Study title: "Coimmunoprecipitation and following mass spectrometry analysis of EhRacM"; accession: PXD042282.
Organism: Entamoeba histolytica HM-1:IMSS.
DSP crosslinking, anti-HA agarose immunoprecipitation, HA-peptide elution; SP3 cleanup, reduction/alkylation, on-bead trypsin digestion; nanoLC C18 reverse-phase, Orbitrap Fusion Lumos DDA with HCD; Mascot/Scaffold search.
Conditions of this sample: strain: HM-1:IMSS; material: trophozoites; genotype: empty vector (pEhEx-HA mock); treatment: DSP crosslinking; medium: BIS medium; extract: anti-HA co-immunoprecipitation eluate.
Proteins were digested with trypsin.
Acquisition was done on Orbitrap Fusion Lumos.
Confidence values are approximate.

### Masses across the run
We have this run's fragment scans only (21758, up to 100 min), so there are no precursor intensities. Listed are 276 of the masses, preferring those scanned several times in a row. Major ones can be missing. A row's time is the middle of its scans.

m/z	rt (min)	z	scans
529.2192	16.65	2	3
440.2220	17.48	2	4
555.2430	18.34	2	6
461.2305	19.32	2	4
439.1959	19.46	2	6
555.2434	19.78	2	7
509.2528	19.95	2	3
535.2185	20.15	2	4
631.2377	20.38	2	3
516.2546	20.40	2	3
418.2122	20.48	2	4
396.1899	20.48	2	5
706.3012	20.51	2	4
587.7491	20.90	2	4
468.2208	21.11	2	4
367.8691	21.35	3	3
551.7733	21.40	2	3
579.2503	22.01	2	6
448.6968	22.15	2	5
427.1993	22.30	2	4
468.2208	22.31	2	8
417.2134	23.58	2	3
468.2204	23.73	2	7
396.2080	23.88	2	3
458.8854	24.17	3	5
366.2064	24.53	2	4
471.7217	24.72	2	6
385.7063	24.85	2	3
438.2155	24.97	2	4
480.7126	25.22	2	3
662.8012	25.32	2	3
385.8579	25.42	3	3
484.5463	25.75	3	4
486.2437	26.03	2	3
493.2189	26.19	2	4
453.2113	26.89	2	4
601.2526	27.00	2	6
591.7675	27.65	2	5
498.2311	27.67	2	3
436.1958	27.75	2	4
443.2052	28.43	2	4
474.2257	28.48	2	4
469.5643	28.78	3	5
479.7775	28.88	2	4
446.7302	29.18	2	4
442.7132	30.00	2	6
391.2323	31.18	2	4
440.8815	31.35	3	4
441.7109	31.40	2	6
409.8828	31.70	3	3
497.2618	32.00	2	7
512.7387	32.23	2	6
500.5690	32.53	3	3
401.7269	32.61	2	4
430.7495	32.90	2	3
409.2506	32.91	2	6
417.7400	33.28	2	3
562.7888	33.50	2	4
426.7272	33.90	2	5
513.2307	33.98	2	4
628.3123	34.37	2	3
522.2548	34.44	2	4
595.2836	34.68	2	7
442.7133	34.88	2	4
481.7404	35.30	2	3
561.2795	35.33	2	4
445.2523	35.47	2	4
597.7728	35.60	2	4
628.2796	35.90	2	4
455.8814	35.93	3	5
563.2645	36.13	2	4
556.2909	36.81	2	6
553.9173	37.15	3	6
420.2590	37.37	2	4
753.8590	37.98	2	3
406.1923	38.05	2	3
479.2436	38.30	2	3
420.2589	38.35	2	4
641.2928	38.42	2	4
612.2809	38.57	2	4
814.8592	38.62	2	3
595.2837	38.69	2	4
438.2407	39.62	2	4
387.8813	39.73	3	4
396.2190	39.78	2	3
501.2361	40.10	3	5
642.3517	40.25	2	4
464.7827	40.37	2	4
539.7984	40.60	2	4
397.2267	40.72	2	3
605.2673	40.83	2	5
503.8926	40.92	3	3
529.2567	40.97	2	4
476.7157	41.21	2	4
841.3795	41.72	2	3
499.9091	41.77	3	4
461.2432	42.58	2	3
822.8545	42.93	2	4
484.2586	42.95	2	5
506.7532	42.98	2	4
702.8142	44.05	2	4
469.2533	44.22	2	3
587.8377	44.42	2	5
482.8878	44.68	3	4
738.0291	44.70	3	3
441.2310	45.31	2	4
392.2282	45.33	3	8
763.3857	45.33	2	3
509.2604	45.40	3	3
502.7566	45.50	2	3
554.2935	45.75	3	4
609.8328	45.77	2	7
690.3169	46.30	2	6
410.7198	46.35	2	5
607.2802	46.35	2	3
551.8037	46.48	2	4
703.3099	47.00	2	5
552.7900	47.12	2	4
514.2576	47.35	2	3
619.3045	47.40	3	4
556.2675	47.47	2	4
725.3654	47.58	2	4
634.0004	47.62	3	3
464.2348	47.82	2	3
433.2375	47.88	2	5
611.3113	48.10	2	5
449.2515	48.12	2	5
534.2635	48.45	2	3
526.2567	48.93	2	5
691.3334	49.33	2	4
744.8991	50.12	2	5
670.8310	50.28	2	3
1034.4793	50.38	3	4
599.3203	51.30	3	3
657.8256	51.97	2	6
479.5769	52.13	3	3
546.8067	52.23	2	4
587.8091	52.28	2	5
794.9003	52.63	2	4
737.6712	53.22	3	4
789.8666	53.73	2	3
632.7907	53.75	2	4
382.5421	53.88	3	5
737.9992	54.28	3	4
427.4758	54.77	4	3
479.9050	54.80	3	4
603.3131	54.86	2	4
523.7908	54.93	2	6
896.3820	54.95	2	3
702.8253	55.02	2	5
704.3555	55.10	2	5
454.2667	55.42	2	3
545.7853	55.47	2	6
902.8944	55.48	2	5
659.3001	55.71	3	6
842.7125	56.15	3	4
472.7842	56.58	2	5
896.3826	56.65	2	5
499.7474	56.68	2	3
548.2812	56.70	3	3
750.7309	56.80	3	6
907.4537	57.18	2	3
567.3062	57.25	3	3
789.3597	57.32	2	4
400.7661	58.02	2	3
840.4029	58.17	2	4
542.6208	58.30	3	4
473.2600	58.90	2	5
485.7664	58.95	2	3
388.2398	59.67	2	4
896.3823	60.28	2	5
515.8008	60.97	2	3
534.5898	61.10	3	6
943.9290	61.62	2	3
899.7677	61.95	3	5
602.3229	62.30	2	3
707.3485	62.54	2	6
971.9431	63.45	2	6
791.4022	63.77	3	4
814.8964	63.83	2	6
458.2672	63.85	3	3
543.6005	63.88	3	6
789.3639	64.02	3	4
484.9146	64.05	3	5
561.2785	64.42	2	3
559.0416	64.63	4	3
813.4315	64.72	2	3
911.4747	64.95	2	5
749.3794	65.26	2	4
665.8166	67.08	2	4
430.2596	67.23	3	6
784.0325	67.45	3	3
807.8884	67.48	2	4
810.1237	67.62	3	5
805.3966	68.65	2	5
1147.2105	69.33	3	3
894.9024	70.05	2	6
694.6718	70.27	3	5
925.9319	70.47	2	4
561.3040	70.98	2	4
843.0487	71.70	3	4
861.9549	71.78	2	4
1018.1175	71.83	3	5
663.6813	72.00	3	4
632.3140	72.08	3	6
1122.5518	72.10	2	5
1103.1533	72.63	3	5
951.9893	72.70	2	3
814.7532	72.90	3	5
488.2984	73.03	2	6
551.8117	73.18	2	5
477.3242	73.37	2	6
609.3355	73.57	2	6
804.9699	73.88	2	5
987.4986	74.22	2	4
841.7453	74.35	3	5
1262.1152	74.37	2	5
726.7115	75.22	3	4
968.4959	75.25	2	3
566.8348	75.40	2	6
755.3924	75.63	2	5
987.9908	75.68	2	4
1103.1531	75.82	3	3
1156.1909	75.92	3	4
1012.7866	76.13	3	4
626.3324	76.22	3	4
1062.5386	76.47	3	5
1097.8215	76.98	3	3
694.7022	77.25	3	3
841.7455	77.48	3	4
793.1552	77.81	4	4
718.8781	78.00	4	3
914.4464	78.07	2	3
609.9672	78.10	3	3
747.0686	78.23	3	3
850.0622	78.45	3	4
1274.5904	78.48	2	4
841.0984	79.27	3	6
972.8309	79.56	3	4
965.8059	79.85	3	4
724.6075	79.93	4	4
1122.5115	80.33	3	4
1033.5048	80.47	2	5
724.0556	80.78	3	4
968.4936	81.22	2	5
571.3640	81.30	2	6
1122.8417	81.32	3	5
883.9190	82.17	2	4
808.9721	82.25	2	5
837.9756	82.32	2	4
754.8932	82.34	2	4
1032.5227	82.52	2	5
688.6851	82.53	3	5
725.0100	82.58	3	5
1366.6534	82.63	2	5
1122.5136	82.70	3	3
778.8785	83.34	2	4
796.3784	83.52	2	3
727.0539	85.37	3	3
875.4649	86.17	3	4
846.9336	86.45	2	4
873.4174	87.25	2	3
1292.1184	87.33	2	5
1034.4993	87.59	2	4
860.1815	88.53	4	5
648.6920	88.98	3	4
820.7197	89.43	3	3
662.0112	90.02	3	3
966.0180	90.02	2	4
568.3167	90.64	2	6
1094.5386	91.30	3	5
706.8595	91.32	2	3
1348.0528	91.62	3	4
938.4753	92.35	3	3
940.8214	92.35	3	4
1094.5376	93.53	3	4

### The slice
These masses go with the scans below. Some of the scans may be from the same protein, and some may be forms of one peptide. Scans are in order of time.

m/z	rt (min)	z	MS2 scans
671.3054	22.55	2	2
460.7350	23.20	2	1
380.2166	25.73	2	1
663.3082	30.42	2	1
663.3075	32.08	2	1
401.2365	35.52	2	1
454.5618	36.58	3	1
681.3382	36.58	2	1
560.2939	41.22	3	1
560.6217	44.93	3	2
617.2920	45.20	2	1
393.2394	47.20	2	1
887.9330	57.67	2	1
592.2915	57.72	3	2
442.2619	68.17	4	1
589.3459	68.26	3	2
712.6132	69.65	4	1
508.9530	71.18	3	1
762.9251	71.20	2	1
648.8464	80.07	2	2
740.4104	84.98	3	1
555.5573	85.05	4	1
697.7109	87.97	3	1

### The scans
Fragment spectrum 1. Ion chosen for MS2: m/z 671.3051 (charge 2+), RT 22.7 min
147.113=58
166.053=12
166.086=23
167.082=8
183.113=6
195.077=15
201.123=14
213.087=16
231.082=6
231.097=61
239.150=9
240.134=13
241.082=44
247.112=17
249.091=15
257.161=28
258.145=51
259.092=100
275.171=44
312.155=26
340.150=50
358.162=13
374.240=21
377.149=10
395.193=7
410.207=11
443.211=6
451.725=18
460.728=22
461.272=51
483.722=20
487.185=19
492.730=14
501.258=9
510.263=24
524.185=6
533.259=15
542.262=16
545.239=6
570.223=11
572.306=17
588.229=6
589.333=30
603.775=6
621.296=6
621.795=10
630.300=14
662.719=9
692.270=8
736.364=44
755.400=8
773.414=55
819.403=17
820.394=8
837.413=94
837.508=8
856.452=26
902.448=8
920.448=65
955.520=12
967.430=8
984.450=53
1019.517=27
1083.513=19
First choice: EEVM(+15.99)TM(+15.99)QSVQK
Conf.: near certain, 99%
Source protein: Small ribosomal subunit protein uS5 (EHI_020280, C4M7U0)
Identified fragments:
- y1+, 147.113
- a2+, 231.097
- b2-H2O+, 241.082
- internal VM(+15.99), 247.112
- internal M(+15.99)T, 249.091
- y2-H2O+, 257.161
- y2-NH3+, 258.145
- b2+, 259.092
- y2+, 275.171
- b3-H2O+, 340.150
- b3+, 358.162
- y3+, 374.240
- internal TM(+15.99)Q, 377.149
- y7-H2O++, 410.207
- y8-CH4SO++, 460.728
- y4+, 461.272
- y8-H2O++, 483.722
- b4-H2O+, 487.185
- y8++, 492.730
- y9-CH4SO++, 510.263
- internal M(+15.99)TM(+15.99)Q, 524.185
- y9-H2O++, 533.259
- y9++, 542.262
- y5-NH3+, 572.306
- b5-H2O+, 588.229
- y5+, 589.333
- y6+, 736.364
- y7-CH4SO+, 773.414
- y7-H2O+, 819.403
- y7-NH3+, 820.394
- y7+, 837.413
- y8-CH4SO+, 920.448
- y8-NH3+, 967.430
- y8+, 984.450
- y9-CH4SO+, 1019.517
- y9+, 1083.513

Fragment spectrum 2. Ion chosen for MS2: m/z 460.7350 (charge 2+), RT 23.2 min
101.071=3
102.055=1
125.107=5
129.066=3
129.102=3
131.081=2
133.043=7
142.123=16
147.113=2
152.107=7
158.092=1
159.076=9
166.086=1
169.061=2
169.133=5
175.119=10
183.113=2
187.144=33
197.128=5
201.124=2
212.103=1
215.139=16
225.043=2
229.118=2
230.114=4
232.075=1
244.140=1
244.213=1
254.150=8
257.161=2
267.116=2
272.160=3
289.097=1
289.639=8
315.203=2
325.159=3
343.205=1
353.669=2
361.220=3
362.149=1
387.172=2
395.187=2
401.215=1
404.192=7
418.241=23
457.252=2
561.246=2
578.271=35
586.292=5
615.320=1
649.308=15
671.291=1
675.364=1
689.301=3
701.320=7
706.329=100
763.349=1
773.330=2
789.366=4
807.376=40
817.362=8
First choice: LTGAC(+57.02)GSVR
Conf.: near certain, 99%
Source protein: Small ribosomal subunit protein uS5 (EHI_020280, C4M7U0)
Identified fragments:
- internal GA-CO, 101.071
- internal GA, 129.066
- internal TG-CO, 131.081
- imm(C(cam)), 133.043
- y1-NH3+, 158.092
- internal TG, 159.076
- y1+, 175.119
- a2+, 187.144
- b2-H2O+, 197.128
- internal TGA-H2O, 212.103
- b2+, 215.139
- internal TGA, 230.114
- internal AC(+57.02), 232.075
- b3-H2O+, 254.150
- y2-NH3+, 257.161
- b3+, 272.160
- internal GAC(+57.02), 289.097
- y5++, 289.639
- y6++, 325.159
- y3-H2O+, 343.205
- y7++, 353.669
- y3+, 361.220
- y8-H2O++, 395.187
- y4-NH3+, 401.215
- y8++, 404.192
- y4+, 418.241
- y5-NH3+, 561.246
- y5+, 578.271
- y6+, 649.308
- y7-NH3+, 689.301
- y7+, 706.329
- y8-H2O+, 789.366
- y8+, 807.376

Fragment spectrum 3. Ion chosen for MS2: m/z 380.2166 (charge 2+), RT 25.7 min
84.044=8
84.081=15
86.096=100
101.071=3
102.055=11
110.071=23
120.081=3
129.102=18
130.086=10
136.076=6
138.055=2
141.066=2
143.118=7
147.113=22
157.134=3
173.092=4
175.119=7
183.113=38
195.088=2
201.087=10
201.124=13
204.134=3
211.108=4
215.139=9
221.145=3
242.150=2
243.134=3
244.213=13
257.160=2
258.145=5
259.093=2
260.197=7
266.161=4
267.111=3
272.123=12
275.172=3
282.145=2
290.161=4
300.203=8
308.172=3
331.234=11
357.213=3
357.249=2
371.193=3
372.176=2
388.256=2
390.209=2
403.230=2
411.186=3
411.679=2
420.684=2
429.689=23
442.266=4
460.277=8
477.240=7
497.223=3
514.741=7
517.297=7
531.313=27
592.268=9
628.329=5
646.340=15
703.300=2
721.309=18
First choice: EVAEAIK
Conf.: near certain, 98%
Source protein: Small ribosomal subunit protein uS5 (EHI_020280, C4M7U0)
Identified fragments:
- imm(E-H2O), 84.044
- imm(K-NH3), 84.081
- imm(L/I), 86.096
- a1+, 102.055
- y1-H2O+, 129.102
- y1-NH3+, 130.086
- y1+, 147.113
- internal AE-CO, 173.092
- internal AE, 201.087
- a2+, 201.124
- b2-H2O+, 211.108
- y2+, 260.197
- y5++, 266.161
- internal AEA, 272.123
- b3-H2O+, 282.145
- y3+, 331.234
- internal VAEA, 371.193
- b4-H2O+, 411.186
- y4-H2O+, 442.266
- y4+, 460.277
- y5+, 531.313

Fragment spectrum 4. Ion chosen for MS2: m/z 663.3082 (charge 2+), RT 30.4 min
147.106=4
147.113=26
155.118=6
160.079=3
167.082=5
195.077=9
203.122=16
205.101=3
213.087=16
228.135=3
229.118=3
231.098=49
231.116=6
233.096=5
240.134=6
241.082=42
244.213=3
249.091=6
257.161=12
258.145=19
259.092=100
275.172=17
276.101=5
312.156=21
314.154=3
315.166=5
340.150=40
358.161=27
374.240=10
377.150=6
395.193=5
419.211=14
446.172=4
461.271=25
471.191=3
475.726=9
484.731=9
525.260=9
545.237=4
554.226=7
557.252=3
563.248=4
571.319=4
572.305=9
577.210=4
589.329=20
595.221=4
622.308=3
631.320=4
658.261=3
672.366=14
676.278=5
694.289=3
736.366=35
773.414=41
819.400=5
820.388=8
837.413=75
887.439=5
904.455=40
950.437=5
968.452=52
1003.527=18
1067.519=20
Against scan 1, the neutral mass is about 15.99 Da lighter. The peaks in common include that scan's b3+, y1+, y2+, y3+, y4+, y5+, y6+ and y7+. Shifted by that mass, divided by the ion's charge: scan 1's y8+ to 968.452, y8++ to 484.731, y9+ to 1067.519.
First choice: EEVMTM(+15.99)QSVQK
Conf.: near certain, 99%
Source protein: Small ribosomal subunit protein uS5 (EHI_020280, C4M7U0)
Identified fragments:
- y1+, 147.113
- internal VM-CO, 203.122
- internal MT-CO, 205.101
- internal VQ, 228.135
- internal EV, 229.118
- a2+, 231.098
- internal VM, 231.116
- internal MT, 233.096
- b2-H2O+, 241.082
- internal TM(+15.99), 249.091
- y2-H2O+, 257.161
- y2-NH3+, 258.145
- b2+, 259.092
- y2+, 275.172
- internal M(+15.99)Q, 276.101
- internal QSV, 315.166
- b3-H2O+, 340.150
- b3+, 358.161
- y3+, 374.240
- internal TM(+15.99)Q, 377.150
- y7++, 419.211
- y4+, 461.271
- b4-H2O+, 471.191
- y8-H2O++, 475.726
- y8++, 484.731
- y9-H2O++, 525.260
- y5-H2O+, 571.319
- y5-NH3+, 572.305
- y5+, 589.329
- y6-CH4SO+, 672.366
- y6+, 736.366
- y7-CH4SO+, 773.414
- y7-H2O+, 819.400
- y7-NH3+, 820.388
- y7+, 837.413
- y8-CH4SO+, 904.455
- y8-H2O+, 950.437
- y8+, 968.452
- y9-CH4SO+, 1003.527
- y9+, 1067.519

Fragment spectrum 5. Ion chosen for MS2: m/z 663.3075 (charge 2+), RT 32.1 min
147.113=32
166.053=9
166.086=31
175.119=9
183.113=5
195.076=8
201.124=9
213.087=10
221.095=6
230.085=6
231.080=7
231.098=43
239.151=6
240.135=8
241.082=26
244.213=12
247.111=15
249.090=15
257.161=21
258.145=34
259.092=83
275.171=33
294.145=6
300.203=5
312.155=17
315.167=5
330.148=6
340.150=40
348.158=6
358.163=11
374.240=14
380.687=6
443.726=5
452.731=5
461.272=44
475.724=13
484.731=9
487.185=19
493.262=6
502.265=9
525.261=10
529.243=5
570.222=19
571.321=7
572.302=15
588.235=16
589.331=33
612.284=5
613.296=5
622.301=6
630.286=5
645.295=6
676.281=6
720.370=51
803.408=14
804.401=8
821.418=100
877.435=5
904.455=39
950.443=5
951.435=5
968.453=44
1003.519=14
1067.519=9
The same precursor as scan 4, but 2 min later. A modification may sit on another residue here, which would move the fragments between the two sites. Shared peaks include scan 4's y1+, y2+, y3+, y4+, y5+, y8+, y8++ and y9+.
First choice: EEVM(+15.99)TMQSVQK
Conf.: near certain, 99%
Source protein: Small ribosomal subunit protein uS5 (EHI_020280, C4M7U0)
Identified fragments:
- y1+, 147.113
- internal M(+15.99)T-CO, 221.095
- internal M(+15.99)T-H2O, 231.080
- a2+, 231.098
- b2-H2O+, 241.082
- internal VM(+15.99), 247.111
- internal M(+15.99)T, 249.090
- y2-H2O+, 257.161
- y2-NH3+, 258.145
- b2+, 259.092
- y2+, 275.171
- internal QSV, 315.167
- internal VM(+15.99)T-H2O, 330.148
- b3-H2O+, 340.150
- internal VM(+15.99)T, 348.158
- b3+, 358.163
- y3+, 374.240
- y8-CH4SO++, 452.731
- y4+, 461.272
- y8-H2O++, 475.724
- y8++, 484.731
- b4-H2O+, 487.185
- y9-H2O++, 525.261
- y5-H2O+, 571.321
- y5-NH3+, 572.302
- b5-H2O+, 588.235
- y5+, 589.331
- y6+, 720.370
- y7-H2O+, 803.408
- y7+, 821.418
- y8-CH4SO+, 904.455
- y8-H2O+, 950.443
- y8-NH3+, 951.435
- y8+, 968.453
- y9-CH4SO+, 1003.519
- y9+, 1067.519

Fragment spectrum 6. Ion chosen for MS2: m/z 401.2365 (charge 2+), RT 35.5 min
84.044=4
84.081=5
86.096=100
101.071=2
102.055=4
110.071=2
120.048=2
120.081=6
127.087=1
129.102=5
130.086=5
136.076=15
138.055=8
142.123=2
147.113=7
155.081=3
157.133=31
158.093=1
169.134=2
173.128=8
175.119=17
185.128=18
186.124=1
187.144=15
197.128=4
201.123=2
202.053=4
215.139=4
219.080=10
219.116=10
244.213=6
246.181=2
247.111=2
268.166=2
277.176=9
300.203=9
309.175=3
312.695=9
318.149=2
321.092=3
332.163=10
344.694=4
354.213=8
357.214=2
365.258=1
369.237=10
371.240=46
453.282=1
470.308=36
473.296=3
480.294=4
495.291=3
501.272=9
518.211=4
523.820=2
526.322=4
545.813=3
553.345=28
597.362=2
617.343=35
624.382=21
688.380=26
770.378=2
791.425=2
First choice: LAM(+15.99)VPVR
Conf.: near certain, 99%
Source protein: Small ribosomal subunit protein uS5 (EHI_020280, C4M7U0)
Identified fragments:
- imm(L/I), 86.096
- a2+, 157.133
- y1-NH3+, 158.093
- internal VP-CO, 169.134
- y1+, 175.119
- b2+, 185.128
- internal VP, 197.128
- internal AM(+15.99), 219.080
- internal M(+15.99)V-CO, 219.116
- internal M(+15.99)V, 247.111
- b3-CH4SO+, 268.166
- y5-CH4SO++, 277.176
- y5++, 309.175
- y6-CH4SO++, 312.695
- internal AM(+15.99)V, 318.149
- b3+, 332.163
- y6++, 344.694
- y3-NH3+, 354.213
- precursor-CH4SO++, 369.237
- y3+, 371.240
- y4-NH3+, 453.282
- y4+, 470.308
- y5-CH4SO+, 553.345
- y5+, 617.343
- y6-CH4SO+, 624.382
- y6+, 688.380

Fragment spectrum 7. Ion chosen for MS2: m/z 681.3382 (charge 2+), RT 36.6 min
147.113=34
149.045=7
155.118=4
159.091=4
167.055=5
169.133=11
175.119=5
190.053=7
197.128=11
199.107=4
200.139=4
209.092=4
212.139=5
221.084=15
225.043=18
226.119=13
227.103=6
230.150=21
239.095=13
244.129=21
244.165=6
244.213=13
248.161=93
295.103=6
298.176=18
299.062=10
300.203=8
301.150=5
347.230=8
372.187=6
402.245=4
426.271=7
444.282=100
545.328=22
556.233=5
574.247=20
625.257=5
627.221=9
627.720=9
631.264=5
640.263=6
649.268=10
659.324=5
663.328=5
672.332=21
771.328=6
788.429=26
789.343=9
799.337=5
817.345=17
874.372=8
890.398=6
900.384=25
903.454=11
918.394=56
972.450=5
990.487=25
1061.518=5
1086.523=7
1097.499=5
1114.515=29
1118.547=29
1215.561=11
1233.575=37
First choice: KDGASDGWTPVTK
Conf.: near certain, 99%
Source protein: Small ribosomal subunit protein uS5 (EHI_020280, C4M7U0)
Identified fragments:
- y1+, 147.113
- imm(W), 159.091
- internal PV-CO, 169.133
- internal PV, 197.128
- internal TP, 199.107
- b2-H2O+, 226.119
- b2-NH3+, 227.103
- y2-H2O+, 230.150
- b2+, 244.129
- y2+, 248.161
- internal TPV, 298.176
- b3+, 301.150
- y3+, 347.230
- b4+, 372.187
- y4-H2O+, 426.271
- y4+, 444.282
- y5+, 545.328
- b6-H2O+, 556.233
- b6+, 574.247
- b7+, 631.264
- precursor-H2O++, 672.332
- y7+, 788.429
- b8-H2O+, 799.337
- b8+, 817.345
- a9+, 890.398
- b9-H2O+, 900.384
- y8+, 903.454
- b9+, 918.394
- y9+, 990.487
- y10+, 1061.518
- a11+, 1086.523
- b11-NH3+, 1097.499
- b11+, 1114.515
- y11+, 1118.547
- b12+, 1215.561
- y12+, 1233.575

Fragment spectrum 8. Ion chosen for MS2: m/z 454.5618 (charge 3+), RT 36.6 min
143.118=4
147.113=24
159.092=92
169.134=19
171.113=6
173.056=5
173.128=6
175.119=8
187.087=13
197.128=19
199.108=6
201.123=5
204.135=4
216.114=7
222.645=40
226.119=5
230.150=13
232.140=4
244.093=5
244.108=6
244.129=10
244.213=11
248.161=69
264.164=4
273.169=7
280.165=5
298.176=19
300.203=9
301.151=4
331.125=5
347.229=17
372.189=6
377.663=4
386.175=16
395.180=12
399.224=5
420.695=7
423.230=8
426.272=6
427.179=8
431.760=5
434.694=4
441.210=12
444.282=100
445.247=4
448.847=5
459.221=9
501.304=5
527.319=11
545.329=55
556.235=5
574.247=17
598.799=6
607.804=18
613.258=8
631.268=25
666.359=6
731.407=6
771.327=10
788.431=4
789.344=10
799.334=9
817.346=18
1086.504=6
The same neutral mass as scan 7, at another charge and at about the same time. The peaks in common include scan 7's b7+, b8+, y1+, y2+, y3+, y4+, y5+ and y7+.
First choice: KDGASDGWTPVTK
Conf.: near certain, 99%
Source protein: Small ribosomal subunit protein uS5 (EHI_020280, C4M7U0)
Identified fragments:
- y1+, 147.113
- imm(W), 159.092
- internal PV-CO, 169.134
- internal TP-CO, 171.113
- internal DG, 173.056
- internal VT-CO, 173.128
- internal PV, 197.128
- internal TP, 199.108
- internal VT, 201.123
- internal GW-CO, 216.114
- y4++, 222.645
- b2-H2O+, 226.119
- y2-H2O+, 230.150
- internal DGA, 244.093
- internal GW, 244.108
- b2+, 244.129
- y2+, 248.161
- y5-H2O++, 264.164
- y5++, 273.169
- internal TPV-H2O, 280.165
- internal TPV, 298.176
- b3+, 301.151
- internal DGAS, 331.125
- y3+, 347.229
- b4+, 372.189
- internal TPVT, 399.224
- y4-H2O+, 426.272
- b5-H2O+, 441.210
- y4+, 444.282
- b5+, 459.221
- y5-H2O+, 527.319
- y5+, 545.329
- b6-H2O+, 556.235
- b6+, 574.247
- b7-H2O+, 613.258
- b7+, 631.268
- y6+, 731.407
- y7+, 788.431
- b8-H2O+, 799.334
- b8+, 817.346

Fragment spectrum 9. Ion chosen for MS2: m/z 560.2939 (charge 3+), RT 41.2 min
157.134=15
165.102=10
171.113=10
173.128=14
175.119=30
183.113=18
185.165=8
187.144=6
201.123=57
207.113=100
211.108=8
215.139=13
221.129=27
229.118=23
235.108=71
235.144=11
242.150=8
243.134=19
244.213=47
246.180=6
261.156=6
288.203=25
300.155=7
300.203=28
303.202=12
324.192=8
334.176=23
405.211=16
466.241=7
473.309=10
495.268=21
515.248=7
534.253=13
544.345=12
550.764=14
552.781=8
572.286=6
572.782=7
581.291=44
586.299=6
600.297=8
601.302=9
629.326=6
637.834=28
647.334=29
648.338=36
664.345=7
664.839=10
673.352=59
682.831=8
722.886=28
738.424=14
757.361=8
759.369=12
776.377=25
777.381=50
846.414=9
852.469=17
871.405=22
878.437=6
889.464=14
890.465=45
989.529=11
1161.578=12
First choice: AYVAIGDHNGHAGLGVK
Conf.: near certain, 99%
Source protein: Small ribosomal subunit protein uS5 (EHI_020280, C4M7U0)
Identified fragments:
- internal VA, 171.113
- a2+, 207.113
- b2+, 235.108
- internal AIG, 242.150
- y2+, 246.180
- y3+, 303.202
- b3+, 334.176
- b4+, 405.211
- y5+, 473.309
- y10++, 495.268
- y6+, 544.345
- y11++, 552.781
- y12-H2O++, 572.286
- y12-NH3++, 572.782
- y12++, 581.291
- y13-NH3++, 629.326
- y13++, 637.834
- y14-H2O++, 664.345
- y14-NH3++, 664.839
- y14++, 673.352
- y15++, 722.886
- y8+, 738.424
- y9+, 852.469
- y10+, 989.529
- y12+, 1161.578
Probably mixed in: EVIELENGSK, 2+, precursor 559.29. Ions: b2+ 229.118, y5+ 534.253, y6+ 647.334, y7+ 776.377, y8+ 889.464

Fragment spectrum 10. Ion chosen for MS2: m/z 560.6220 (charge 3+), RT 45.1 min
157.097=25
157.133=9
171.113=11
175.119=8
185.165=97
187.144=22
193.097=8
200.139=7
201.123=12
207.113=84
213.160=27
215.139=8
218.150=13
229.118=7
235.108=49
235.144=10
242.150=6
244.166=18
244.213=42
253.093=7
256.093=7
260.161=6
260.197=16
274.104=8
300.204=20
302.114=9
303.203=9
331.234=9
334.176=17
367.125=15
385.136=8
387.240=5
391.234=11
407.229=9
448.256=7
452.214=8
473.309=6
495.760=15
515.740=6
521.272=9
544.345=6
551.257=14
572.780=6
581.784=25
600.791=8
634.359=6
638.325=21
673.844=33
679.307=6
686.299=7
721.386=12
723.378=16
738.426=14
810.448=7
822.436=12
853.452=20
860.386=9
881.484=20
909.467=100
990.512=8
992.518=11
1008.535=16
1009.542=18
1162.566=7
Compared with scan 9, the neutral mass is about 0.98 Da heavier. Recurring here: scan 9's b2+, b3+, y3+, y5+, y6+ and y8+. Shifted by that mass, divided by the ion's charge: scan 9's y9+ to 853.452, y10+ to 990.512, y10++ to 495.760, y12+ to 1162.566, y12++ to 581.784.
First choice: AYVAIGDHN(+0.98)GHAGLGVK
Conf.: near certain, 99%
Source protein: Small ribosomal subunit protein uS5 (EHI_020280, C4M7U0)
Identified fragments:
- a2+, 207.113
- b2+, 235.108
- internal AIG, 242.150
- y3+, 303.203
- b3+, 334.176
- y5+, 473.309
- y10++, 495.760
- y6+, 544.345
- y12-H2O++, 572.780
- y12++, 581.784
- y13++, 638.325
- y14++, 673.844
- y15++, 723.378
- y8+, 738.426
- y9+, 853.452
- y10+, 990.512
- y12+, 1162.566

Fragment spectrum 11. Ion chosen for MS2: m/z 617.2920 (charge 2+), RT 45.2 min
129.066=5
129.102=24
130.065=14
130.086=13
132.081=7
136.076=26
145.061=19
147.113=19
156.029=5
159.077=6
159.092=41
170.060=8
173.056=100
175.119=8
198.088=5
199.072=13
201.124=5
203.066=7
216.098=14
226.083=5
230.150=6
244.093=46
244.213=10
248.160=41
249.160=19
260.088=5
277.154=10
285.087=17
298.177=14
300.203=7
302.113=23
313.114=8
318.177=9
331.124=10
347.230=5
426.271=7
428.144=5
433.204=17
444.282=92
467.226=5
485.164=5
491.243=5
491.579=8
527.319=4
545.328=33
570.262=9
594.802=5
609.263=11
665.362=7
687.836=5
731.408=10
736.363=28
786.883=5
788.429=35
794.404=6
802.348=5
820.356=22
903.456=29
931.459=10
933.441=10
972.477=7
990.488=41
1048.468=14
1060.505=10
Relative to scan 7, this peptide measures about 128.09 Da lighter. Recurring here: that scan's y1+, y2+, y3+, y4+, y5+, y7+, y8+ and y9+. Shifted by that mass: that scan's b3+ to 173.056 (b2+ here), b4+ to 244.093 (b3+ here).
First choice: DGASDGWTPVTK
Conf.: near certain, 99%
Source protein: Small ribosomal subunit protein uS5 (EHI_020280, C4M7U0)
Identified fragments:
- internal GA, 129.066
- y1-H2O+, 129.102
- y1-NH3+, 130.086
- a2+, 145.061
- y1+, 147.113
- internal AS, 159.077
- imm(W), 159.092
- b2+, 173.056
- internal VT, 201.124
- internal SD, 203.066
- a3+, 216.098
- b3-H2O+, 226.083
- y2-H2O+, 230.150
- b3+, 244.093
- y2+, 248.160
- internal SDG, 260.088
- internal TPV, 298.177
- b4-H2O+, 313.114
- b4+, 331.124
- y3+, 347.230
- y4-H2O+, 426.271
- b5-H2O+, 428.144
- y4+, 444.282
- b6-H2O+, 485.164
- y5-H2O+, 527.319
- y5+, 545.328
- y6+, 731.408
- y7+, 788.429
- y8+, 903.456
- y9-H2O+, 972.477
- y9+, 990.488
Probably mixed in: IYTPGEKEHETFLER, 3+, precursor 616.98. Ions: y1+ 175.119, b2+ 277.154, y5+ 665.362, y6+ 794.404, y7+ 931.459, y8+ 1060.505

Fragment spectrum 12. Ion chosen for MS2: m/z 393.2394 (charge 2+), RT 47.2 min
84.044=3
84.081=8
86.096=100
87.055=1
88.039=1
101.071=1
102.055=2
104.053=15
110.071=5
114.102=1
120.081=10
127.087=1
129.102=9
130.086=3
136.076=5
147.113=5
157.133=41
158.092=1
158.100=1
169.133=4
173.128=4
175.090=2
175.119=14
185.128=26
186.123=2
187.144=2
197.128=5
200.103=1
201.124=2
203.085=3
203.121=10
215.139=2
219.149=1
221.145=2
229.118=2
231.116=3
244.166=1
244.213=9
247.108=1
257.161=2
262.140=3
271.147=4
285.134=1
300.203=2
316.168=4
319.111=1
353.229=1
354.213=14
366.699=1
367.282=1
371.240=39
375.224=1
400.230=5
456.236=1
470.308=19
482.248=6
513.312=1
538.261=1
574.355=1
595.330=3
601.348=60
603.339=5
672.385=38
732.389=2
Relative to scan 6, this peptide measures about 15.99 Da lighter. Recurring here: that scan's b2+, y1+, y3+ and y4+. Shifted by that mass: scan 6's b3+ to 316.168, y5+ to 601.348, y6+ to 672.385.
First choice: LAMVPVR
Conf.: near certain, 99%
Source protein: Small ribosomal subunit protein uS5 (EHI_020280, C4M7U0)
Identified fragments:
- imm(L/I), 86.096
- imm(M), 104.053
- a2+, 157.133
- y1-NH3+, 158.092
- internal VP-CO, 169.133
- internal AM-CO, 175.090
- y1+, 175.119
- b2+, 185.128
- internal VP, 197.128
- internal AM, 203.085
- internal MV-CO, 203.121
- internal MV, 231.116
- y2-NH3+, 257.161
- b3+, 316.168
- y3-H2O+, 353.229
- y3-NH3+, 354.213
- y3+, 371.240
- y4+, 470.308
- y5+, 601.348
- y6+, 672.385

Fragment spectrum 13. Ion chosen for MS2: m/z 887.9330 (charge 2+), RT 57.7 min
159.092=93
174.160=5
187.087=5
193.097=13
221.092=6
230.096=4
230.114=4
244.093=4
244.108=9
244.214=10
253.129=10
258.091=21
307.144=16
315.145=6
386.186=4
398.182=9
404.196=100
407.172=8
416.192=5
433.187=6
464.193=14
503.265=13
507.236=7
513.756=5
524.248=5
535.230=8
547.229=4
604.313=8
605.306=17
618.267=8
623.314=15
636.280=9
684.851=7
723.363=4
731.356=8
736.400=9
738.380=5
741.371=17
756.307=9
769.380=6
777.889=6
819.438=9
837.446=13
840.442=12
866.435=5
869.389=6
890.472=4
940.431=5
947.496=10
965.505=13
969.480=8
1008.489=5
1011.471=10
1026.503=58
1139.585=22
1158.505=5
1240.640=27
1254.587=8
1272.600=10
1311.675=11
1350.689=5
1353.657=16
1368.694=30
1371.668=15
First choice: GYWGATIGEVHTVPC(+57.02)K
Conf.: near certain, 99%
Source protein: Small ribosomal subunit protein uS5 (EHI_020280, C4M7U0)
Identified fragments:
- imm(W), 159.092
- a2+, 193.097
- b2+, 221.092
- internal PC(+57.02)-CO, 230.096
- internal GAT, 230.114
- internal WG, 244.108
- internal PC(+57.02), 258.091
- y2+, 307.144
- internal WGA, 315.145
- y3-H2O+, 386.186
- y3+, 404.196
- b3+, 407.172
- internal WGAT, 416.192
- b4+, 464.193
- y4+, 503.265
- a5+, 507.236
- y9++, 513.756
- b5+, 535.230
- y5+, 604.313
- b6-H2O+, 618.267
- b6+, 636.280
- y13++, 684.851
- y6-H2O+, 723.363
- b7-H2O+, 731.356
- y6+, 741.371
- y14-NH3++, 769.380
- y14++, 777.889
- y7+, 840.442
- y8+, 969.480
- y9-H2O+, 1008.489
- y9+, 1026.503
- y10+, 1139.585
- y11+, 1240.640
- b12-H2O+, 1254.587
- b12+, 1272.600
- y12+, 1311.675
- y13-H2O+, 1350.689
- b13-H2O+, 1353.657
- y13+, 1368.694
- b13+, 1371.668

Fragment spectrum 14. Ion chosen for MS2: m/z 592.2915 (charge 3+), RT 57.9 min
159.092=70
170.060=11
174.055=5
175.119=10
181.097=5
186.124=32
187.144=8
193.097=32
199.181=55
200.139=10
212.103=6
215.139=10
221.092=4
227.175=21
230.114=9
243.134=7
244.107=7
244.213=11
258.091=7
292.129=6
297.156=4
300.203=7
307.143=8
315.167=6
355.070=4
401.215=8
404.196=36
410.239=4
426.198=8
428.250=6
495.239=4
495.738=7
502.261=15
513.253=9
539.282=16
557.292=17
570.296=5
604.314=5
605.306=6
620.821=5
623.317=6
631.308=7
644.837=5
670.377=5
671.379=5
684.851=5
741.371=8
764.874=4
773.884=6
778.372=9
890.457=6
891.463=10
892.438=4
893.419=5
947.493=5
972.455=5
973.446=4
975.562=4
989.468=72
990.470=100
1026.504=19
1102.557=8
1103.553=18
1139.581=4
The same neutral mass as scan 13, in a different charge state and at about the same time. Recurring here: that scan's b2+, y2+, y3+, y5+, y6+, y9+, y10+ and y13++.
First choice: GYWGATIGEVHTVPC(+57.02)K
Conf.: near certain, 99%
Source protein: Small ribosomal subunit protein uS5 (EHI_020280, C4M7U0)
Identified fragments:
- imm(W), 159.092
- a2+, 193.097
- internal GAT-H2O, 212.103
- b2+, 221.092
- internal GAT, 230.114
- y2+, 307.143
- y3+, 404.196
- y10++, 570.296
- y5+, 604.314
- y11++, 620.821
- y13++, 684.851
- y6+, 741.371
- y9+, 1026.504
- y10+, 1139.581
Probably mixed in: ILEEGKIPNFETPER, 3+, precursor 591.31. Ions: y1+ 175.119, b2+ 227.175, y3+ 401.215, y4+ 502.261, y5+ 631.308, b6+ 670.377, y6+ 778.372, y8+ 989.468, y9+ 1102.557

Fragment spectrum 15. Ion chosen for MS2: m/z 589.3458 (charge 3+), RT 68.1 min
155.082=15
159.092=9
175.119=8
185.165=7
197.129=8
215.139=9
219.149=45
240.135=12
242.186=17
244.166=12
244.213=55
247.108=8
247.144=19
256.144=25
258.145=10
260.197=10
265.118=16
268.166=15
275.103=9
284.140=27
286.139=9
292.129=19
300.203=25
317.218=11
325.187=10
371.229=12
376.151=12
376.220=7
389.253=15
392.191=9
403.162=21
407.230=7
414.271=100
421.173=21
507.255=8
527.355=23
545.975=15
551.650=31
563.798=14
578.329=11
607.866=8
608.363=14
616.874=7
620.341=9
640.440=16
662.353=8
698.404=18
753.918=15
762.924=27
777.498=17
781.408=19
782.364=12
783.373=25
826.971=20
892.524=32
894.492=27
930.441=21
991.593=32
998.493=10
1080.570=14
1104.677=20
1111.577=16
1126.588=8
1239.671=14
First choice: IKEYQIVDHLLPGLK
Conf.: near certain, 99%
Source protein: Small ribosomal subunit protein uS5 (EHI_020280, C4M7U0)
Identified fragments:
- internal PG, 155.082
- internal KE-H2O, 240.135
- b2+, 242.186
- internal KE, 258.145
- y2+, 260.197
- internal LPG, 268.166
- internal YQ, 292.129
- y3+, 317.218
- b3+, 371.229
- y7++, 389.253
- internal EYQ-H2O, 403.162
- y4+, 414.271
- internal EYQ, 421.173
- y5+, 527.355
- y14+++, 551.650
- b9++, 563.798
- y11-H2O++, 607.866
- y11-NH3++, 608.363
- y11++, 616.874
- b10++, 620.341
- y6+, 640.440
- b5+, 662.353
- y12++, 698.404
- b13++, 753.918
- y13++, 762.924
- y7+, 777.498
- y14++, 826.971
- y8+, 892.524
- y9+, 991.593
- y10+, 1104.677
- b9+, 1126.588
- b10+, 1239.671

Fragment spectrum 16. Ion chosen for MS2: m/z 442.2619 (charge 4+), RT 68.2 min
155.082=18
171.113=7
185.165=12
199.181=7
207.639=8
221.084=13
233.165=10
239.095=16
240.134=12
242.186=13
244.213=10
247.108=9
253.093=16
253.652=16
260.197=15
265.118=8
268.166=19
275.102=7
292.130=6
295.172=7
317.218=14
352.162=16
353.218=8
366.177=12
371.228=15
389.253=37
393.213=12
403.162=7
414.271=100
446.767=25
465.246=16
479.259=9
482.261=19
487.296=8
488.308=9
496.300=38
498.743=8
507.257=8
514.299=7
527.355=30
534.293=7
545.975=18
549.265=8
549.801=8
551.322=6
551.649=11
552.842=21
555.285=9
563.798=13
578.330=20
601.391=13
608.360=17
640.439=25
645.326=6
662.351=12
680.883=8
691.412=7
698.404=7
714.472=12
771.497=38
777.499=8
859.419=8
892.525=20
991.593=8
The same neutral mass as scan 15, in a different charge state and at about the same time. The peaks in common include that scan's y5+, y6+, y7+, y7++, y8+, y9+, y12++ and y14+++.
First choice: IKEYQIVDHLLPGLK
Conf.: near certain, 99%
Source protein: Small ribosomal subunit protein uS5 (EHI_020280, C4M7U0)
Identified fragments:
- internal PG, 155.082
- internal GL, 171.113
- y4++, 207.639
- b2+, 242.186
- internal DH, 253.093
- y2+, 260.197
- internal LPG, 268.166
- internal YQ, 292.130
- y3+, 317.218
- internal VDH, 352.162
- b3-H2O+, 353.218
- internal DHL, 366.177
- b3+, 371.228
- y7++, 389.253
- y4+, 414.271
- y8++, 446.767
- internal IVDH, 465.246
- internal DHLL, 479.259
- y9-H2O++, 487.296
- y9++, 496.300
- y5+, 527.355
- b4+, 534.293
- internal KEYQ, 549.265
- y14+++, 551.649
- y10++, 552.842
- b9-NH3++, 555.285
- b9++, 563.798
- y11-NH3++, 608.360
- y6+, 640.439
- b5-NH3+, 645.326
- b5+, 662.351
- y12++, 698.404
- y7+, 777.499
- y8+, 892.525
- y9+, 991.593

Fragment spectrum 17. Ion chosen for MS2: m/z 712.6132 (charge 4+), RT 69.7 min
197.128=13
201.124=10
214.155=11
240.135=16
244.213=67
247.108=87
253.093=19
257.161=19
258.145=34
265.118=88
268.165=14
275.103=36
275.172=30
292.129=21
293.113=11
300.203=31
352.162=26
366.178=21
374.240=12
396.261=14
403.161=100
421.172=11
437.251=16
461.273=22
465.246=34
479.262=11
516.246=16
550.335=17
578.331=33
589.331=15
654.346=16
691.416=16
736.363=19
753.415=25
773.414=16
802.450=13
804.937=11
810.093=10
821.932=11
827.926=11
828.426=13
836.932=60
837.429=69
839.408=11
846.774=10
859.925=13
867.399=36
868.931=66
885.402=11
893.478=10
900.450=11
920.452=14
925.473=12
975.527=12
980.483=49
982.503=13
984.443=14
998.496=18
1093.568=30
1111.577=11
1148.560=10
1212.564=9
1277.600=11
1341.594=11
Against scan 1, this peptide measures about 1505.83 Da heavier. Shared peaks include scan 1's y2+, y3+, y4+, y5+, y6+ and y8+.
First choice: EYQIVDHLLPGLKEEVM(+15.99)TM(+15.99)QSVQK
Conf.: near certain, 99%
Source protein: Small ribosomal subunit protein uS5 (EHI_020280, C4M7U0)
Identified fragments:
- internal DH, 253.093
- y2-H2O+, 257.161
- y2-NH3+, 258.145
- a2+, 265.118
- internal LPG, 268.165
- b2-H2O+, 275.103
- y2+, 275.172
- internal YQ, 292.129
- b2+, 293.113
- internal VDH, 352.162
- internal DHL, 366.178
- y3+, 374.240
- internal PGLK, 396.261
- b3-H2O+, 403.161
- b3+, 421.172
- y4+, 461.273
- internal IVDH, 465.246
- internal DHLL, 479.262
- b4-H2O+, 516.246
- y5+, 589.331
- internal PGLKEE, 654.346
- y6+, 736.363
- y7-CH4SO+, 773.414
- y15-CH4SO++, 836.932
- y15-CH4SO++ isotope, 837.429
- y15-H2O++, 859.925
- b7-H2O+, 867.399
- y15++, 868.931
- b7+, 885.402
- y16-CH4SO++, 893.478
- y8-CH4SO+, 920.452
- y16++, 925.473
- b8-H2O+, 980.483
- y8+, 984.443
- b8+, 998.496
- b9-H2O+, 1093.568
- b9+, 1111.577
- y10-CH4SO+, 1148.560
- y10+, 1212.564
- y11-CH4SO+, 1277.600
- y11+, 1341.594

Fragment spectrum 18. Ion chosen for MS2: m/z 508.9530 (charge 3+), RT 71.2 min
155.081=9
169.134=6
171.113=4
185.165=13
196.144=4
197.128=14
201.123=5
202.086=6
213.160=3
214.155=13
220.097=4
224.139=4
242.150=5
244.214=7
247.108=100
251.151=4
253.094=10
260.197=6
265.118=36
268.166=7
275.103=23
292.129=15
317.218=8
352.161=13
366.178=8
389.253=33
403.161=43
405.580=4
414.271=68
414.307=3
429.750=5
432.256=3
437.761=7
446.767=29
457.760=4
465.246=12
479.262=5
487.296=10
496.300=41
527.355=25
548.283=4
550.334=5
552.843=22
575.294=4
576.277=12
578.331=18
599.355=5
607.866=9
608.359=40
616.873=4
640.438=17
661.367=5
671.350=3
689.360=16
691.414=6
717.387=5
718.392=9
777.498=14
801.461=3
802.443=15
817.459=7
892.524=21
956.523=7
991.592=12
Against scan 15, this peptide measures about 241.18 Da lighter. Recurring here: scan 15's y4+, y5+, y6+, y7+, y7++, y8+, y9+ and y11++.
First choice: EYQIVDHLLPGLK
Conf.: near certain, 99%
Source protein: Small ribosomal subunit protein uS5 (EHI_020280, C4M7U0)
Identified fragments:
- internal PG, 155.081
- internal GL, 171.113
- internal IV-CO, 185.165
- internal IV, 213.160
- internal QI-CO, 214.155
- internal QI, 242.150
- internal HL, 251.151
- internal DH, 253.094
- y2+, 260.197
- a2+, 265.118
- internal LPG, 268.166
- b2-H2O+, 275.103
- internal YQ, 292.129
- y3+, 317.218
- internal VDH, 352.161
- internal DHL, 366.178
- y7++, 389.253
- b3-H2O+, 403.161
- y4+, 414.271
- y8-H2O++, 437.761
- y8++, 446.767
- internal IVDH, 465.246
- internal DHLL, 479.262
- y9-H2O++, 487.296
- y9++, 496.300
- y5+, 527.355
- y10++, 552.843
- y11-H2O++, 607.866
- y11-NH3++, 608.359
- y11++, 616.873
- y6+, 640.438
- y7+, 777.498
- y8+, 892.524
- y9+, 991.592

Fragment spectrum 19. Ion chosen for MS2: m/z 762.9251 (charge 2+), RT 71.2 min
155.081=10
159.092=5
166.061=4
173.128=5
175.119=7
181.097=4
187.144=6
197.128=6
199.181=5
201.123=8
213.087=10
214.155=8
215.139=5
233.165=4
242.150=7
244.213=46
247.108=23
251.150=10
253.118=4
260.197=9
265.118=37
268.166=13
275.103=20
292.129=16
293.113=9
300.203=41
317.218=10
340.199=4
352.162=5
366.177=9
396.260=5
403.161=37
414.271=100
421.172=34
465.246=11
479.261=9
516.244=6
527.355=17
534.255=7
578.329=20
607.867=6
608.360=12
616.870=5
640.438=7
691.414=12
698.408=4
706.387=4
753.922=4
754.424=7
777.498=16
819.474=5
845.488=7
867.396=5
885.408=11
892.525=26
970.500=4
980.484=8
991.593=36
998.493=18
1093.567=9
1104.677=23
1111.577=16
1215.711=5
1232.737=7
The same neutral mass as scan 18, at another charge and at about the same time. Recurring here: scan 18's y3+, y4+, y5+, y6+, y7+, y8+, y9+ and y11++.
First choice: EYQIVDHLLPGLK
Conf.: near certain, 99%
Source protein: Small ribosomal subunit protein uS5 (EHI_020280, C4M7U0)
Identified fragments:
- internal PG, 155.081
- internal QI-CO, 214.155
- internal QI, 242.150
- internal HL, 251.150
- y2+, 260.197
- a2+, 265.118
- internal LPG, 268.166
- b2-H2O+, 275.103
- internal YQ, 292.129
- b2+, 293.113
- y3+, 317.218
- internal VDH, 352.162
- internal DHL, 366.177
- y4-H2O+, 396.260
- b3-H2O+, 403.161
- y4+, 414.271
- b3+, 421.172
- internal IVDH, 465.246
- internal DHLL, 479.261
- b4-H2O+, 516.244
- y5+, 527.355
- b4+, 534.255
- y11-H2O++, 607.867
- y11-NH3++, 608.360
- y11++, 616.870
- y6+, 640.438
- y12++, 698.408
- precursor-H2O++, 753.922
- precursor-H2O++ isotope, 754.424
- y7+, 777.498
- b7-H2O+, 867.396
- b7+, 885.408
- y8+, 892.525
- a8+, 970.500
- b8-H2O+, 980.484
- y9+, 991.593
- b8+, 998.493
- b9-H2O+, 1093.567
- y10+, 1104.677
- b9+, 1111.577
- y11-NH3+, 1215.711
- y11+, 1232.737

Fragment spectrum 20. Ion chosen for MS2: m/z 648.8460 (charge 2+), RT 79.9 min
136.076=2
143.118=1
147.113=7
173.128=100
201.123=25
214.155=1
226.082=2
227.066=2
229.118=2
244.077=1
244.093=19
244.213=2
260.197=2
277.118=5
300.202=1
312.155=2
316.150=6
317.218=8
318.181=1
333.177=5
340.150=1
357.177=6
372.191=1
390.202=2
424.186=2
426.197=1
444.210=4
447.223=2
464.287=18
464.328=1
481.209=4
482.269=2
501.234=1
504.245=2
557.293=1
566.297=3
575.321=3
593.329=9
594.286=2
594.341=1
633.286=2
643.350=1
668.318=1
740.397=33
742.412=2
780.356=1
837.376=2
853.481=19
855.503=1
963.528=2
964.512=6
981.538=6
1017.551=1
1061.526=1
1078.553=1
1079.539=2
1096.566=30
First choice: SIDQIFEFGIK
Conf.: near certain, 99%
Source protein: Small ribosomal subunit protein uS5 (EHI_020280, C4M7U0)
Identified fragments:
- y1+, 147.113
- a2+, 173.128
- b2+, 201.123
- internal ID, 229.118
- internal DQ, 244.093
- y2+, 260.197
- internal FE, 277.118
- b3+, 316.150
- y3+, 317.218
- internal FGI, 318.181
- internal IDQ, 357.177
- internal IFE-H2O, 372.191
- internal IFE, 390.202
- internal FEF, 424.186
- b4-H2O+, 426.197
- b4+, 444.210
- internal EFGI, 447.223
- y4+, 464.287
- internal FEFG, 481.209
- y8-H2O++, 482.269
- internal DQIF, 504.245
- b5+, 557.293
- y5-H2O+, 575.321
- y5+, 593.329
- y6+, 740.397
- y7+, 853.481
- y8-H2O+, 963.528
- y8-NH3+, 964.512
- y8+, 981.538
- y9-H2O+, 1078.553
- y9-NH3+, 1079.539
- y9+, 1096.566

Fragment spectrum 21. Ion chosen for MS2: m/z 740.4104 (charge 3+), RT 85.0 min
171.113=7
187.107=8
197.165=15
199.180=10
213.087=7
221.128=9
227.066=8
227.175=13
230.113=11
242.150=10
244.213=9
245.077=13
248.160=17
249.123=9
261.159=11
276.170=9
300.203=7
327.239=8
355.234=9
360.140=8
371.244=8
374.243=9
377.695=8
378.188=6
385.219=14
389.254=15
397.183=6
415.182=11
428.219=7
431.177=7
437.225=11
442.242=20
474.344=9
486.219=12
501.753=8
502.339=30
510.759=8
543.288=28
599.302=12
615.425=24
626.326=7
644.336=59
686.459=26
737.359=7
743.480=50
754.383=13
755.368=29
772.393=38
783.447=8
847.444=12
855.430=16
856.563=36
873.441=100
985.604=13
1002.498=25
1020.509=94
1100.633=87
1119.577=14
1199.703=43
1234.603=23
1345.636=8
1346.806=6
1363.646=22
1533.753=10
First choice: KFLILAGIEDVFTQTTGHTK
Conf.: near certain, 99%
Source protein: Small ribosomal subunit protein uS5 (EHI_020280, C4M7U0)
Identified fragments:
- internal GI, 171.113
- internal LI-CO, 199.180
- internal FT-CO, 221.128
- internal ED-H2O, 227.066
- internal LI, 227.175
- internal TQ, 230.113
- internal LAG, 242.150
- internal ED, 245.077
- y2+, 248.160
- internal FT, 249.123
- internal FL, 261.159
- b2+, 276.170
- internal ILAG, 355.234
- b3-H2O+, 371.244
- internal FLI, 374.243
- y7-H2O++, 377.695
- y7-NH3++, 378.188
- y3+, 385.219
- b3+, 389.254
- internal TTGH, 397.183
- internal GIED, 415.182
- y8-H2O++, 428.219
- y8++, 437.225
- y4+, 442.242
- a4+, 474.344
- y9-H2O++, 501.753
- b4+, 502.339
- y9++, 510.759
- y5+, 543.288
- b5+, 615.425
- y6-H2O+, 626.326
- y6+, 644.336
- b6+, 686.459
- b7+, 743.480
- y7-H2O+, 754.383
- y7-NH3+, 755.368
- y7+, 772.393
- y8-H2O+, 855.430
- b8+, 856.563
- y8+, 873.441
- b9+, 985.604
- y9-H2O+, 1002.498
- y9+, 1020.509
- b10+, 1100.633
- y10+, 1119.577
- b11+, 1199.703
- y11+, 1234.603
- y12-H2O+, 1345.636
- y12+, 1363.646
- y14+, 1533.753

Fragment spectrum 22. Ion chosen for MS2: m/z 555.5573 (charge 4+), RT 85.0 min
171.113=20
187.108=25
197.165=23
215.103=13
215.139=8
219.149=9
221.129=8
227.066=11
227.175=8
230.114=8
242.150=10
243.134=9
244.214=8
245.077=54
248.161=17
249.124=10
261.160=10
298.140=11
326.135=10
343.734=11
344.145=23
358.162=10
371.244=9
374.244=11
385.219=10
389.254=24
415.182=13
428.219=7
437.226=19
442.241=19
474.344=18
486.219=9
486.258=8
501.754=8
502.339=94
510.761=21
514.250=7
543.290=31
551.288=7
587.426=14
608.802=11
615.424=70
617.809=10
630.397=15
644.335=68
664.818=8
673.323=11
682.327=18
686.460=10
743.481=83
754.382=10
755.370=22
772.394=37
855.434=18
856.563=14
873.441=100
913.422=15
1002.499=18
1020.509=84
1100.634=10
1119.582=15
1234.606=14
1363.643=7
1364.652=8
The same neutral mass as scan 21, at another charge and at about the same time. The peaks in common include scan 21's y7+, y8+, y8++, y9+, y9++, y10+, y11+ and y12+.
First choice: KFLILAGIEDVFTQTTGHTK
Conf.: near certain, 99%
Source protein: Small ribosomal subunit protein uS5 (EHI_020280, C4M7U0)
Identified fragments:
- internal GI, 171.113
- internal DV-CO, 187.108
- internal DV, 215.103
- internal IE-CO, 215.139
- internal FT-CO, 221.129
- internal ED-H2O, 227.066
- internal LI, 227.175
- internal TQ, 230.114
- internal LAG, 242.150
- internal IE, 243.134
- internal ED, 245.077
- y2+, 248.161
- internal FT, 249.124
- internal FL, 261.160
- internal EDV-H2O, 326.135
- b6++, 343.734
- internal EDV, 344.145
- internal IED, 358.162
- b3-H2O+, 371.244
- internal FLI, 374.244
- y3+, 385.219
- b3+, 389.254
- internal GIED, 415.182
- y8-H2O++, 428.219
- y8++, 437.226
- y4+, 442.241
- a4+, 474.344
- y9-H2O++, 501.754
- b4+, 502.339
- y9++, 510.761
- y5+, 543.290
- y10-H2O++, 551.288
- a5+, 587.426
- y11-H2O++, 608.802
- b5+, 615.424
- y11++, 617.809
- y6+, 644.335
- y12-H2O++, 673.323
- y12++, 682.327
- b6+, 686.460
- b7+, 743.481
- y7-H2O+, 754.382
- y7-NH3+, 755.370
- y7+, 772.394
- y8-H2O+, 855.434
- b8+, 856.563
- y8+, 873.441
- y9-H2O+, 1002.499
- y9+, 1020.509
- b10+, 1100.634
- y10+, 1119.582
- y11+, 1234.606
- y12+, 1363.643
- y12+ isotope, 1364.652

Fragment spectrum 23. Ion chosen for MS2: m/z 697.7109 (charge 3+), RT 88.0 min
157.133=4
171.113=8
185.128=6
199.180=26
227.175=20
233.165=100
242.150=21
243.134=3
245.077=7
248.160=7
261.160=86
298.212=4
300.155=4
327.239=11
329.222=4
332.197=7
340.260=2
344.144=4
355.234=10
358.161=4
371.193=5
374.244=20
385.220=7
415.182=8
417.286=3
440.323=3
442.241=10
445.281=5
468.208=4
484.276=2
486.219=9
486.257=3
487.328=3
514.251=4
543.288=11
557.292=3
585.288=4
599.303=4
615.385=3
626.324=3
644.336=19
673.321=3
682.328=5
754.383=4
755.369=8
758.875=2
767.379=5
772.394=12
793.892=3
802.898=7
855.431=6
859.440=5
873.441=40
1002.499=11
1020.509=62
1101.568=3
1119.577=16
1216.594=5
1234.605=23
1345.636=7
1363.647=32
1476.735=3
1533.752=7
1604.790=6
Against scan 22, this peptide measures about 128.09 Da lighter. Recurring here: that scan's y6+, y7+, y8+, y9+, y10+, y11+, y12+ and y12++. Moved by the same mass: scan 22's b3+ to 261.160 (b2+ here), b4+ to 374.244 (b3+ here), b5+ to 487.328 (b4+ here), b7+ to 615.385 (b6+ here).
First choice: FLILAGIEDVFTQTTGHTK
Conf.: near certain, 99%
Source protein: Small ribosomal subunit protein uS5 (EHI_020280, C4M7U0)
Identified fragments:
- internal LA-CO, 157.133
- internal GI, 171.113
- internal LA, 185.128
- internal LI-CO, 199.180
- internal LI, 227.175
- a2+, 233.165
- internal LAG, 242.150
- internal IE, 243.134
- internal ED, 245.077
- y2+, 248.160
- b2+, 261.160
- internal ILA, 298.212
- internal GIE, 300.155
- internal LIL, 340.260
- internal EDV, 344.144
- internal ILAG, 355.234
- internal IED, 358.161
- internal AGIE, 371.193
- b3+, 374.244
- y3+, 385.220
- internal GIED, 415.182
- y4+, 442.241
- b4+, 487.328
- y5+, 543.288
- b6+, 615.385
- y6-H2O+, 626.324
- y6+, 644.336
- y12-H2O++, 673.321
- y12++, 682.328
- y7-H2O+, 754.383
- y7-NH3+, 755.369
- y14++, 767.379
- y7+, 772.394
- y15-H2O++, 793.892
- y15++, 802.898
- y8-H2O+, 855.431
- y16++, 859.440
- y8+, 873.441
- y9-H2O+, 1002.499
- y9+, 1020.509
- y10-H2O+, 1101.568
- y10+, 1119.577
- y11-H2O+, 1216.594
- y11+, 1234.605
- y12-H2O+, 1345.636
- y12+, 1363.647
- y13+, 1476.735
- y14+, 1533.752
- y15+, 1604.790

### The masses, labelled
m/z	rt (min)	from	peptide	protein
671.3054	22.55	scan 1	EEVM(+15.99)TM(+15.99)QSVQK	Small ribosomal subunit protein uS5 (C4M7U0)
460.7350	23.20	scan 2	LTGAC(+57.02)GSVR	Small ribosomal subunit protein uS5 (C4M7U0)
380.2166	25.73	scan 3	EVAEAIK	Small ribosomal subunit protein uS5 (C4M7U0)
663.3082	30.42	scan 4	EEVMTM(+15.99)QSVQK	Small ribosomal subunit protein uS5 (C4M7U0)
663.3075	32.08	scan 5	EEVM(+15.99)TMQSVQK	Small ribosomal subunit protein uS5 (C4M7U0)
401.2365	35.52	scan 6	LAM(+15.99)VPVR	Small ribosomal subunit protein uS5 (C4M7U0)
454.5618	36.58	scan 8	KDGASDGWTPVTK	Small ribosomal subunit protein uS5 (C4M7U0)
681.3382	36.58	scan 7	KDGASDGWTPVTK	Small ribosomal subunit protein uS5 (C4M7U0)
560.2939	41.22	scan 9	AYVAIGDHNGHAGLGVK	Small ribosomal subunit protein uS5 (C4M7U0)
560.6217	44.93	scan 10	AYVAIGDHN(+0.98)GHAGLGVK	Small ribosomal subunit protein uS5 (C4M7U0)
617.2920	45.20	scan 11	DGASDGWTPVTK	Small ribosomal subunit protein uS5 (C4M7U0)
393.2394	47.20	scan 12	LAMVPVR	Small ribosomal subunit protein uS5 (C4M7U0)
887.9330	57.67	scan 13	GYWGATIGEVHTVPC(+57.02)K	Small ribosomal subunit protein uS5 (C4M7U0)
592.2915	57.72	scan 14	GYWGATIGEVHTVPC(+57.02)K	Small ribosomal subunit protein uS5 (C4M7U0)
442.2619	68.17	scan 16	IKEYQIVDHLLPGLK	Small ribosomal subunit protein uS5 (C4M7U0)
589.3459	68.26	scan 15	IKEYQIVDHLLPGLK	Small ribosomal subunit protein uS5 (C4M7U0)
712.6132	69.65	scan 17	EYQIVDHLLPGLKEEVM(+15.99)TM(+15.99)QSVQK	Small ribosomal subunit protein uS5 (C4M7U0)
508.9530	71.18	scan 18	EYQIVDHLLPGLK	Small ribosomal subunit protein uS5 (C4M7U0)
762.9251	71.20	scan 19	EYQIVDHLLPGLK	Small ribosomal subunit protein uS5 (C4M7U0)
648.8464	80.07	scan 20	SIDQIFEFGIK	Small ribosomal subunit protein uS5 (C4M7U0)
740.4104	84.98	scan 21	KFLILAGIEDVFTQTTGHTK	Small ribosomal subunit protein uS5 (C4M7U0)
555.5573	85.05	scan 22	KFLILAGIEDVFTQTTGHTK	Small ribosomal subunit protein uS5 (C4M7U0)
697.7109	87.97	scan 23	FLILAGIEDVFTQTTGHTK	Small ribosomal subunit protein uS5 (C4M7U0)

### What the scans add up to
- Scans 1, 2, 3, 4, 5, 6, 7, 8, 9, 10, 11, 12, 13, 14, 15, 16, 17, 18, 19, 20, 21, 22 and 23: 14 peptides of Small ribosomal subunit protein uS5 (EHI_020280, C4M7U0). These scans cover residues 30-42, 54-90, 102-118, 122-128, 136-142, 144-168 and 188-207 of its 255 residues.